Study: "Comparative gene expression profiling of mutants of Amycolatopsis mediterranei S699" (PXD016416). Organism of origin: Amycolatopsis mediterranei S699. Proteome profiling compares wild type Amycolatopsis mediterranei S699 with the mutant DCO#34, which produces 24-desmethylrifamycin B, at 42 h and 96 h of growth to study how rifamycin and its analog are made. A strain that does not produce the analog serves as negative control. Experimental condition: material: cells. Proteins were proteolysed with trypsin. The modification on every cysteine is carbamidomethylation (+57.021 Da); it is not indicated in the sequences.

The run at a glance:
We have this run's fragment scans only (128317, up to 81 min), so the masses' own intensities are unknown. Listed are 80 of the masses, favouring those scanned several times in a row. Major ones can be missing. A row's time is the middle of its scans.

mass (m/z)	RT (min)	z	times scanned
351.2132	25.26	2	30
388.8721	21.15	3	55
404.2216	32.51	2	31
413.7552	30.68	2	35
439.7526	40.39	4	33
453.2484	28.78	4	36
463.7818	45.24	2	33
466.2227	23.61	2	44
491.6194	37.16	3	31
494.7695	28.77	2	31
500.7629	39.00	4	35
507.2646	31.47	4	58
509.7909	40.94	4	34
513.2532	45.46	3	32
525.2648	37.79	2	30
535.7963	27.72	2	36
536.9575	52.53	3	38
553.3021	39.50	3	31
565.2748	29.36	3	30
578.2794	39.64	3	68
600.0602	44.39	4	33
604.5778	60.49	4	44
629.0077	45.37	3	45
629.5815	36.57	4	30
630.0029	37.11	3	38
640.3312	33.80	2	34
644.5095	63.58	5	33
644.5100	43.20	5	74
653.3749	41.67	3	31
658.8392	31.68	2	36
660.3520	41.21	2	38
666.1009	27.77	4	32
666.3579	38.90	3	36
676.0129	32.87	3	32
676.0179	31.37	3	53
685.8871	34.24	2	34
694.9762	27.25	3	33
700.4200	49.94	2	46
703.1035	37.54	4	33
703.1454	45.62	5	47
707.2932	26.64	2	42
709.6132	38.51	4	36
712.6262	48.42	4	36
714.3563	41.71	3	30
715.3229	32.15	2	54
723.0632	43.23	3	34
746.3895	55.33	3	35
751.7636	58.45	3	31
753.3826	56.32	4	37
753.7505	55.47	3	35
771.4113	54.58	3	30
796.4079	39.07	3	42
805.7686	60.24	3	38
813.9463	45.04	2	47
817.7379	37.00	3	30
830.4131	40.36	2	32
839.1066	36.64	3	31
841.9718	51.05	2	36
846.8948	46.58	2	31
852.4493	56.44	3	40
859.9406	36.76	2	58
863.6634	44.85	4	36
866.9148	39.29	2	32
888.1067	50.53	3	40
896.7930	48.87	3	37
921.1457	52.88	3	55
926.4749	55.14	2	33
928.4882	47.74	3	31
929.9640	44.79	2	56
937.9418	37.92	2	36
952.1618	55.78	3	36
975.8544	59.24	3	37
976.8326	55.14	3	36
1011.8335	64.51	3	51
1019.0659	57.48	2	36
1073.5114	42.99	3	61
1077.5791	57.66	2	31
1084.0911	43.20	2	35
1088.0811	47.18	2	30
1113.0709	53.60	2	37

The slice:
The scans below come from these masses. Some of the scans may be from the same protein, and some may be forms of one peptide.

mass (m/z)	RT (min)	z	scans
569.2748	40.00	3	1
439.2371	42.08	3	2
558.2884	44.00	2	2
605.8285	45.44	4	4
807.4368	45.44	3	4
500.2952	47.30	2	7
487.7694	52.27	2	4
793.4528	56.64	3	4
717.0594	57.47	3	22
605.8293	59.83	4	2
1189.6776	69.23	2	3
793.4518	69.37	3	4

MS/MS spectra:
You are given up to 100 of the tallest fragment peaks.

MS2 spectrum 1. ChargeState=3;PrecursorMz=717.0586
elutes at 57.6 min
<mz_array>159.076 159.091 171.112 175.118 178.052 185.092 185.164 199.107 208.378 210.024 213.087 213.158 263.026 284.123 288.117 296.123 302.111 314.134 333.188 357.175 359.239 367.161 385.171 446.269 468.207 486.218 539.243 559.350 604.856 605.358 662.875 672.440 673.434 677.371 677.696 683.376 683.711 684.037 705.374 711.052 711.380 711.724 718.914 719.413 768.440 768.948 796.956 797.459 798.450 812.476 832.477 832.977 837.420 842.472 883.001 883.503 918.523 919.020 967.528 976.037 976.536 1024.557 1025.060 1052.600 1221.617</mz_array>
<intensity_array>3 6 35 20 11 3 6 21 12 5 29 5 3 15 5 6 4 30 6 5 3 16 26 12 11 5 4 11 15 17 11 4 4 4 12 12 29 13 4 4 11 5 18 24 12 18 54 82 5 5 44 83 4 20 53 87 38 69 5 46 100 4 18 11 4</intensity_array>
Peak annotations:
y1+	175.118
y3+	359.239
y8+	842.472
y10+	1052.600
y11++	604.856
y13++	718.914
y14++	768.440
y15++	796.956
y16++	832.477
y17++	883.001
y18++	918.523
y19++	976.037
y20++	1024.557
y20+++	683.376
b2+	199.107
b3+	314.134
b4+	385.171
b5+	486.218
b3-H2O+	296.123
b4-H2O+	367.161
b5-H2O+	468.207
b6-H2O+	539.243
a2+	171.112
a4+	357.175
precursor-H2O+++	711.052
precursor-NH3+++	711.380
int PD-CO	185.092
int VL-CO	185.164
int PD	213.087
int VL	213.158
int PDA	284.123
int DAT	288.117
y11++ isotope	605.358
y20+++ isotope	683.711
y13++ isotope	719.413
y14++ isotope	768.948
y15++ isotope	797.459
y16++ isotope	832.977
y17++ isotope	883.503
y18++ isotope	919.020
y19++ isotope	976.536
Best candidate: TPDATAGVLDRPIPGISEAIR
Reliability: 0.98

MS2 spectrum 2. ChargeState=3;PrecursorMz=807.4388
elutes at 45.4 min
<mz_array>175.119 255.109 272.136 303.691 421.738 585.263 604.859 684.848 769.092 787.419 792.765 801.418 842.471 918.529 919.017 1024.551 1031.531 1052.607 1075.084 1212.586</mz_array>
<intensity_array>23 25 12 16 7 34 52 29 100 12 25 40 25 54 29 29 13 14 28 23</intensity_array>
Relative to scan 1, the neutral mass is about 271.14 Da heavier. Shared peaks include scan 1's y1+, y8+, y10+, y11++, y18++ and y20++. Shifted by that mass: scan 1's b3+ to 585.263 (b5+ here).
Peak annotations:
y1+	175.119
y8+	842.471
y8++	421.738
y10+	1052.607
y11++	604.859
y18++	918.529
y20++	1024.551
y21++	1075.084
y22+++	769.092
b2+	272.136
b5+	585.263
b12+	1212.586
b13++	684.848
b20++	1031.531
b2-NH3+	255.109
Best candidate: DRTPDATAGVLDRPIPGISEAIR
Reliability: 0.90

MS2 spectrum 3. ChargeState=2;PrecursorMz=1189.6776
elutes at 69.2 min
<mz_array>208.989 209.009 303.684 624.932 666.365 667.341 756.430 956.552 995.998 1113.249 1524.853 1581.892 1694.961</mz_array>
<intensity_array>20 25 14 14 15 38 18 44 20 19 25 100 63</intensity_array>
Peak annotations:
y8+	756.430
y10+	956.552
y16+	1524.853
y17+	1581.892
y18+	1694.961
b7-H2O+	666.365
b7-NH3+	667.341
Best candidate: NALNTAVIGGADLVITVGGTGVLPR
Reliability: 0.60
Other possibilities: anything else, 0.40

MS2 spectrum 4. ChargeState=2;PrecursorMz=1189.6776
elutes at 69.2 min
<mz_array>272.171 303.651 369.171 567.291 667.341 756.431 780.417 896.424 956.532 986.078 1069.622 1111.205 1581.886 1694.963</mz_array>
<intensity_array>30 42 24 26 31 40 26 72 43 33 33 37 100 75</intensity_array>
Peak annotations:
y2+	272.171
y8+	756.431
y10+	956.532
y11+	1069.622
y17+	1581.886
y18+	1694.963
b6-H2O+	567.291
b7-NH3+	667.341
b8-NH3+	780.417
Best candidate: NALNTAVIGGADLVITVGGTGVLPR
Reliability: 0.60
Other possibilities: anything else, 0.40

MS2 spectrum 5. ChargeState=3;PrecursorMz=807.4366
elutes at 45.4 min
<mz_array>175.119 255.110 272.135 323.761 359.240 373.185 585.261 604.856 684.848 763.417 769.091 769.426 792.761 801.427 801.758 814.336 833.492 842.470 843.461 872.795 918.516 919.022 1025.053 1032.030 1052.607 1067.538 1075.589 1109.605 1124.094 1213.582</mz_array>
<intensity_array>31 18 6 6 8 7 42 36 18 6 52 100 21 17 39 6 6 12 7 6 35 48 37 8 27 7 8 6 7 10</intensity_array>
Same precursor as scan 2 and at about the same time. Recurring here: scan 2's b5+, b13++, y1+, y8+, y10+, y11++, y18++ and y22+++.
Peak annotations:
y1+	175.119
y3+	359.240
y8+	842.470
y10+	1052.607
y11++	604.856
y18++	918.516
y22+++	769.091
b2+	272.135
b3+	373.185
b5+	585.261
b13++	684.848
b2-NH3+	255.110
precursor-H2O+++	801.427
precursor-NH3+++	801.758
y22+++ isotope	769.426
y18++ isotope	919.022
Best candidate: DRTPDATAGVLDRPIPGISEAIR
Reliability: 0.90

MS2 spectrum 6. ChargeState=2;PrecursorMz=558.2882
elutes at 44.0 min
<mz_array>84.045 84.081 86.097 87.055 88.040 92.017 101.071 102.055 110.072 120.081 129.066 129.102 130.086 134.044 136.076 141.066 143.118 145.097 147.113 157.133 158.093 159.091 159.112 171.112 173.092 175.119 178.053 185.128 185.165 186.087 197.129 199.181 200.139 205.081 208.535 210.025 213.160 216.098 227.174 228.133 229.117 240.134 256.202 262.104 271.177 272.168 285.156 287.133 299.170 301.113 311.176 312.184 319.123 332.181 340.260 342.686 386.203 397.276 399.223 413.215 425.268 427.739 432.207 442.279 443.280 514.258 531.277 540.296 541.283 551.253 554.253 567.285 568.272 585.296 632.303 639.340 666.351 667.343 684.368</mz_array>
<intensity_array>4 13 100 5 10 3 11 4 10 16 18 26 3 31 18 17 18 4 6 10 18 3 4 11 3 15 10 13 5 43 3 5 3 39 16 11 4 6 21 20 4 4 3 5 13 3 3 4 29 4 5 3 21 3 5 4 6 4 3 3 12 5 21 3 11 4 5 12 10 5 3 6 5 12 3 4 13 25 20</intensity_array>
Peak annotations:
y1+	134.044
y2+	205.081
y3+	262.104
y4+	319.123
y5+	432.207
y6+	531.277
b2+	186.087
b3+	299.170
b4+	413.215
b5+	514.258
b6+	585.296
b7+	684.368
y4-H2O+	301.113
b6-H2O+	567.285
b6-NH3+	568.272
b7-H2O+	666.351
b7-NH3+	667.343
a1+	87.055
a2+	158.093
a3+	271.177
int GA-CO	101.071
int GA	129.066
int AV-CO	143.118
int TA-CO	145.097
int AL-CO	157.133
int AV	171.112
int TA	173.092
int AL	185.128
int VI-CO	185.165
int LN-CO	200.139
int VI	213.160
int NT	216.098
int LN	228.133
int NTA	287.133
int NTAV	386.203
immonium L/I	86.097
immonium D	88.040
Best candidate: NALNTAVIGGAD
Reliability: 0.99

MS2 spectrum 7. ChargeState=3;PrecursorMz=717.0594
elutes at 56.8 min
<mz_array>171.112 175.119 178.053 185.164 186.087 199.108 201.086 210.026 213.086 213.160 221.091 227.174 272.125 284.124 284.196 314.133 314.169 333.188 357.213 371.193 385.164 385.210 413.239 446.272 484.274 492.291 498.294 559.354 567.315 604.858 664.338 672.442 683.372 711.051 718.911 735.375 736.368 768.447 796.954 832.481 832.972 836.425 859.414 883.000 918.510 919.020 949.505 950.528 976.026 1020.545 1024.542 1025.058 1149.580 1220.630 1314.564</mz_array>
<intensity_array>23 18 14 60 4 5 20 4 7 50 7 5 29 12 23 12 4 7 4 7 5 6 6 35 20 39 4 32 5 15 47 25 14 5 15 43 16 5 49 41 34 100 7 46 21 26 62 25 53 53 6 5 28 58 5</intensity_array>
Same precursor as scan 1. The peaks in common include scan 1's y14++, y15++, y16++, y17++, y18++, y19++, y20++ and y20+++.
Peak annotations:
y1+	175.119
y11++	604.858
y13++	718.911
y14++	768.447
y15++	796.954
y16++	832.481
y17++	883.000
y18++	918.510
y19++	976.026
y20++	1024.542
y20+++	683.372
b2+	199.108
b3+	314.133
b4+	385.164
a2+	171.112
precursor-H2O+++	711.051
int PDA	284.124
int EAI	314.169
y18++ isotope	919.020
Best candidate: TPDATAGVLDRPIPGISEAIR
Reliability: 0.98
Likely interfering peptide: YGGTEVKYNGEDYLILSAR/3 at m/z 716.69, with b2+ 221.091, y3+ 333.188, y4+ 446.272, y5+ 559.354, y6+ 672.442, y8+ 950.528

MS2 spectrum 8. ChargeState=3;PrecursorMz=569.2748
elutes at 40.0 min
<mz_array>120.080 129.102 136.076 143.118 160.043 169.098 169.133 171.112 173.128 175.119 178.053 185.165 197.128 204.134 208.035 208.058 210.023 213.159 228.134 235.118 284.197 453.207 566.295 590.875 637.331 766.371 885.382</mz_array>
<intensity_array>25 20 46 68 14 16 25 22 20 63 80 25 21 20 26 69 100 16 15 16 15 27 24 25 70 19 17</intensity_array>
Peak annotations: no ion series assigned
Best candidate: unassigned

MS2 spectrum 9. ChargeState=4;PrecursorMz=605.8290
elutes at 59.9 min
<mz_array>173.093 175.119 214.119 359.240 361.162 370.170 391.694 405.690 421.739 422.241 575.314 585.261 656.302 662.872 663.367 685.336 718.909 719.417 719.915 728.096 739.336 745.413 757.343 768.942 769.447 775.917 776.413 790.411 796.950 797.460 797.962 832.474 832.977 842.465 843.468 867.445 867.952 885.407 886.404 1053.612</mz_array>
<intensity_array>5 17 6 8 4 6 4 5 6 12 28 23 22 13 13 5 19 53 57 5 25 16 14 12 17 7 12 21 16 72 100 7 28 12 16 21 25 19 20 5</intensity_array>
Same neutral mass as scan 5, in a different charge state, but 14 min later. Recurring here: scan 5's b5+, y1+, y3+ and y8+.
Peak annotations:
y1+	175.119
y3+	359.240
y5+	575.314
y7+	745.413
y8+	842.465
y8++	421.739
y13++	718.909
y15++	796.950
y16++	832.474
b5+	585.261
b6+	656.302
b7+	757.343
b9+	885.407
b7-H2O+	739.336
b7-H2O++	370.170
b8-H2O++	405.690
b9+ isotope	886.404
Best candidate: DRTPDATAGVLDRPIPGISEAIR
Reliability: 0.99

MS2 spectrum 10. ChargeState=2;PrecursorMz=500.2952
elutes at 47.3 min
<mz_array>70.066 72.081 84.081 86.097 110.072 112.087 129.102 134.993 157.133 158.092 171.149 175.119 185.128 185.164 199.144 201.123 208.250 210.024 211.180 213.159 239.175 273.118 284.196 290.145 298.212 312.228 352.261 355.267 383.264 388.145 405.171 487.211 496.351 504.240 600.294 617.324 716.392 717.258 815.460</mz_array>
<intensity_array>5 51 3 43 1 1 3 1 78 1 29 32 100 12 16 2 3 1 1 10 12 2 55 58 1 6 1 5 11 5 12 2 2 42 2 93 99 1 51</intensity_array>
Peak annotations:
y1+	175.119
y2+	290.145
y3+	405.171
y4+	504.240
y5+	617.324
y6+	716.392
y7+	815.460
b2+	185.128
b3+	284.196
b4+	383.264
b5+	496.351
y1-NH3+	158.092
y2-NH3+	273.118
y3-NH3+	388.145
y4-NH3+	487.211
y5-NH3+	600.294
a2+	157.133
a4+	355.267
int VV-CO	171.149
int LV-CO	185.164
int VV	199.144
int LV	213.159
int LVV	312.228
immonium V	72.081
immonium L/I	86.097
immonium R-NH3	112.087
Best candidate: ALVVIVDDR
Reliability: 0.99

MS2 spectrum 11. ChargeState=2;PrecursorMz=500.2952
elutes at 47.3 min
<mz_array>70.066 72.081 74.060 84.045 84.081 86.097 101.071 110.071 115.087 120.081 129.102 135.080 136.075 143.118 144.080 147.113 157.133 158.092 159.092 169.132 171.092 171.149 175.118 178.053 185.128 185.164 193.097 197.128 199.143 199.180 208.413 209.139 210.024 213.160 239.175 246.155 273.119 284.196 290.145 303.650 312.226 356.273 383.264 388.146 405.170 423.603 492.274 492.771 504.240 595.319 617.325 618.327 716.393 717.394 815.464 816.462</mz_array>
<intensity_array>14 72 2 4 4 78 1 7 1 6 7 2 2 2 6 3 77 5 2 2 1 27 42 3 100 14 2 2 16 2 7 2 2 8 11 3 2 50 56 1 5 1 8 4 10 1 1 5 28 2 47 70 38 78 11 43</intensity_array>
Same precursor as scan 10 and at about the same time. The peaks in common include that scan's b4+, y1+, y2+, y3+, y4+, y5+, y6+ and y7+.
Peak annotations:
y1+	175.118
y2+	290.145
y3+	405.170
y4+	504.240
y5+	617.325
y6+	716.393
y7+	815.464
b2+	185.128
b3+	284.196
b4+	383.264
y1-NH3+	158.092
y2-NH3+	273.119
y3-NH3+	388.146
a2+	157.133
int VV-CO	171.149
int LV-CO	185.164
int VV	199.143
int LV	213.160
int LVV	312.226
immonium V	72.081
immonium L/I	86.097
Best candidate: ALVVIVDDR
Reliability: 0.99

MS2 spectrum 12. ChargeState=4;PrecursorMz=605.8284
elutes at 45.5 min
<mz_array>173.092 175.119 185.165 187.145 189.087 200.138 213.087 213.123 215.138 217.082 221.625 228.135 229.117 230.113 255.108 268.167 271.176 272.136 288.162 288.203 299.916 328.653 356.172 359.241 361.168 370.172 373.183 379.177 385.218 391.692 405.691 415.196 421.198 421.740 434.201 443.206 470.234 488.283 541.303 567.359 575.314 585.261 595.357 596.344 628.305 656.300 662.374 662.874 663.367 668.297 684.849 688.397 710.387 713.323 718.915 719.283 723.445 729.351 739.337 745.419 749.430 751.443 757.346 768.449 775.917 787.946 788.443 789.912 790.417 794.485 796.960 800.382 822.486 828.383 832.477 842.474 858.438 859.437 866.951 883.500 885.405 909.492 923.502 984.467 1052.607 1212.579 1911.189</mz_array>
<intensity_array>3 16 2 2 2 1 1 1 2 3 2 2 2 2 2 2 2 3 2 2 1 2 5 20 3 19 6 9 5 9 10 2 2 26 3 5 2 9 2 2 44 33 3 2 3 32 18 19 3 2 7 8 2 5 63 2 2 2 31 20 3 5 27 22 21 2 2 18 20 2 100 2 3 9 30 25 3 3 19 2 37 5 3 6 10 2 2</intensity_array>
The same precursor as scan 9, but 14 min earlier. The peaks in common include that scan's y3+, y5+, y7+, y8+, y8++, y13++, y15++ and y16++.
Peak annotations:
y1+	175.119
y2+	288.203
y3+	359.241
y4+	488.283
y5+	575.314
y5++	288.162
y6+	688.397
y7+	745.419
y8+	842.474
y8++	421.740
y10+	1052.607
y12++	662.374
y13++	718.915
y14++	768.449
y15++	796.960
y16++	832.477
b2+	272.136
b3+	373.183
b4+	470.234
b5+	585.261
b6+	656.300
b6++	328.653
b7+	757.346
b7++	379.177
b8+	828.383
b9+	885.405
b9++	443.206
b10+	984.467
b12+	1212.579
b13++	684.849
b15++	789.912
b17++	866.951
b18++	923.502
y2-NH3+	271.176
y11-NH3++	596.344
y15-H2O++	787.946
y15-NH3++	788.443
b2-NH3+	255.108
b7-H2O+	739.337
b7-H2O++	370.172
b8-H2O++	405.691
b9-H2O++	434.201
b17-NH3++	858.438
a6+	628.305
a7+	729.351
int AT	173.092
int SE-CO	189.087
int PD	213.087
int SE	217.082
int AGV	228.135
int LD	229.117
int TAG	230.113
int IPG	268.167
int LDR	385.218
y12++ isotope	662.874
b15++ isotope	790.417
Best candidate: DRTPDATAGVLDRPIPGISEAIR
Reliability: 0.99

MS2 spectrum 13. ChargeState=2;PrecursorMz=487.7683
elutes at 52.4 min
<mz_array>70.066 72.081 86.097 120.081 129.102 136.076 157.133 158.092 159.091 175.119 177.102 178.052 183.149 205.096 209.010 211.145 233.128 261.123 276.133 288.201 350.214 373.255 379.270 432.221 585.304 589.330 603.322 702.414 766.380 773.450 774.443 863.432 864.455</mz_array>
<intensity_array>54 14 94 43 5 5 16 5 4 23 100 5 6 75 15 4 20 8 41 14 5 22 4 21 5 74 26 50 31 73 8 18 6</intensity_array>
Peak annotations: no ion series assigned
Best candidate: unidentified

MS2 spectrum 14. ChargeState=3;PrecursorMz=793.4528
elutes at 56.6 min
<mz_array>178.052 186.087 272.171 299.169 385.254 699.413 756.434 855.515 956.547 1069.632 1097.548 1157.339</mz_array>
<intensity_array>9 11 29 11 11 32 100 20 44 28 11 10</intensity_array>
Peak annotations:
y2+	272.171
y3+	385.254
y7+	699.413
y8+	756.434
y10+	956.547
y11+	1069.632
b2+	186.087
b3+	299.169
b12+	1097.548
Best candidate: NALNTAVIGGADLVITVGGTGVLPR
Reliability: 0.90

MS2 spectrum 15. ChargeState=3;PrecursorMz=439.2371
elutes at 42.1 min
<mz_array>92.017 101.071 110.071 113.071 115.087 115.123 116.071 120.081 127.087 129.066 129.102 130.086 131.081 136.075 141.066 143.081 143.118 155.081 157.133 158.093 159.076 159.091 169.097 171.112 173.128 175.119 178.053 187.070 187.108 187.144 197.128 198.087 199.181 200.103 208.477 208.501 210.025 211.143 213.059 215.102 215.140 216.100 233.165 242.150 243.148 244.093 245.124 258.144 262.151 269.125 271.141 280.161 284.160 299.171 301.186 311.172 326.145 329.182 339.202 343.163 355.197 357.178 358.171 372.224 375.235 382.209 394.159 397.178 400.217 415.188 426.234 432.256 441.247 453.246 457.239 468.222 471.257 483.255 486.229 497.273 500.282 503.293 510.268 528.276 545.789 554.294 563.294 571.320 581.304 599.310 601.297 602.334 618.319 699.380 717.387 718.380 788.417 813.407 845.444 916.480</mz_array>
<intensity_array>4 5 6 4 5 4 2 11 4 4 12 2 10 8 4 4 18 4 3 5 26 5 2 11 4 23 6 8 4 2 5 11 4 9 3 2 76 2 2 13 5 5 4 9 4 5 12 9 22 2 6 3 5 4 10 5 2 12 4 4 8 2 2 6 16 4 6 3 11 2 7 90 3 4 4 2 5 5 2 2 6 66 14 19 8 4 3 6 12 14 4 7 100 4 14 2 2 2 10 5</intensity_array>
Peak annotations:
y1+	175.119
y2+	262.151
y3+	375.235
y4+	432.256
y5+	503.293
y6+	618.319
y7+	717.387
y8+	788.417
y9+	845.444
y10+	916.480
b2+	159.076
b3+	216.100
b4+	329.182
b5+	400.217
b6+	471.257
b7+	528.276
b8+	599.310
b10+	813.407
y1-NH3+	158.093
y2-NH3+	245.124
y5-H2O++	243.148
y6-NH3+	601.297
y7-H2O+	699.380
b2-H2O+	141.066
b3-H2O+	198.087
b4-H2O+	311.172
b5-H2O+	382.209
b6-H2O+	453.246
b7-H2O+	510.268
b8-H2O+	581.304
a2+	131.081
a4+	301.186
a5+	372.224
a7+	500.282
a8+	571.320
int AG-CO	101.071
int AA-CO	115.087
int AG	129.066
int AA	143.081
int GL-CO	143.118
int GL	171.112
int DA	187.070
int VD-CO	187.108
int AAG	200.103
int VD	215.102
int GLA	242.150
int DAG	244.093
int SGL	258.144
int AAGA	271.141
int AGAV	299.171
int GAVD	343.163
int AVDA	357.178
Best candidate: ASGLAAGAVDAGISR
Reliability: 0.99

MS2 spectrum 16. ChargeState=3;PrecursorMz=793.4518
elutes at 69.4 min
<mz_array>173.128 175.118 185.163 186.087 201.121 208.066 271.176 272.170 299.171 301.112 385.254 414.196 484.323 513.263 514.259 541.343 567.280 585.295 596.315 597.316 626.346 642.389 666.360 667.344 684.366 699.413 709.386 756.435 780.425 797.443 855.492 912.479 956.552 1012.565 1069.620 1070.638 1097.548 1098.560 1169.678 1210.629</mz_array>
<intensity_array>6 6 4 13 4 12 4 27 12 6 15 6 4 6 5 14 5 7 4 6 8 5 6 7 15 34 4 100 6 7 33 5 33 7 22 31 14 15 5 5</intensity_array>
Same precursor as scan 14, but 13 min later. The peaks in common include that scan's b3+, b12+, y2+, y3+, y7+, y8+, y10+ and y11+.
Peak annotations:
y1+	175.118
y2+	272.170
y3+	385.254
y4+	484.323
y5+	541.343
y5++	271.176
y6+	642.389
y7+	699.413
y8+	756.435
y9+	855.492
y10+	956.552
y11+	1069.620
b2+	186.087
b3+	299.171
b5+	514.259
b6+	585.295
b7+	684.366
b8+	797.443
b12+	1097.548
b13+	1210.629
b6-H2O+	567.280
b7-H2O+	666.360
b7-NH3+	667.344
b8-NH3+	780.425
int TV-CO	173.128
int TV	201.121
int GGAD	301.112
b12+ isotope	1098.560
Best candidate: NALNTAVIGGADLVITVGGTGVLPR
Reliability: 0.99

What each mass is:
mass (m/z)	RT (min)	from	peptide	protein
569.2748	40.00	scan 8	unknown	-
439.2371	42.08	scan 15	ASGLAAGAVDAGISR	Molybdenum cofactor biosynthesis protein (A0A9R0UDL9)
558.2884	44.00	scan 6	NALNTAVIGGAD	Molybdenum cofactor biosynthesis protein (A0A9R0UDL9)
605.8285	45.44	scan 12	DRTPDATAGVLDRPIPGISEAIR	Molybdenum cofactor biosynthesis protein (A0A9R0UDL9)
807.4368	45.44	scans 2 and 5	DRTPDATAGVLDRPIPGISEAIR	Molybdenum cofactor biosynthesis protein (A0A9R0UDL9)
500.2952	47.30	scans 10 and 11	ALVVIVDDR	Molybdenum cofactor biosynthesis protein (A0A9R0UDL9)
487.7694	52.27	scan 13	unknown	-
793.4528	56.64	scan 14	NALNTAVIGGADLVITVGGTGVLPR	Molybdenum cofactor biosynthesis protein (A0A9R0UDL9)
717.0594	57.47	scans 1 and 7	TPDATAGVLDRPIPGISEAIR	Molybdenum cofactor biosynthesis protein (A0A9R0UDL9)
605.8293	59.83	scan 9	DRTPDATAGVLDRPIPGISEAIR	Molybdenum cofactor biosynthesis protein (A0A9R0UDL9)
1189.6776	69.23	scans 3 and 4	NALNTAVIGGADLVITVGGTGVLPR (uncertain)	Molybdenum cofactor biosynthesis protein (A0A9R0UDL9), if the peptide is right
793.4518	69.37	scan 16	NALNTAVIGGADLVITVGGTGVLPR	Molybdenum cofactor biosynthesis protein (A0A9R0UDL9)

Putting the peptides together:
- Scans 1, 2, 5, 6, 7, 9, 10, 11, 12, 14, 15 and 16: 6 peptides of Molybdenum cofactor biosynthesis protein (RAM_42715, A0A9R0UDL9). These scans cover residues 11-19 and 59-121 of its 166 residues. Scans 3 and 4 may belong here too.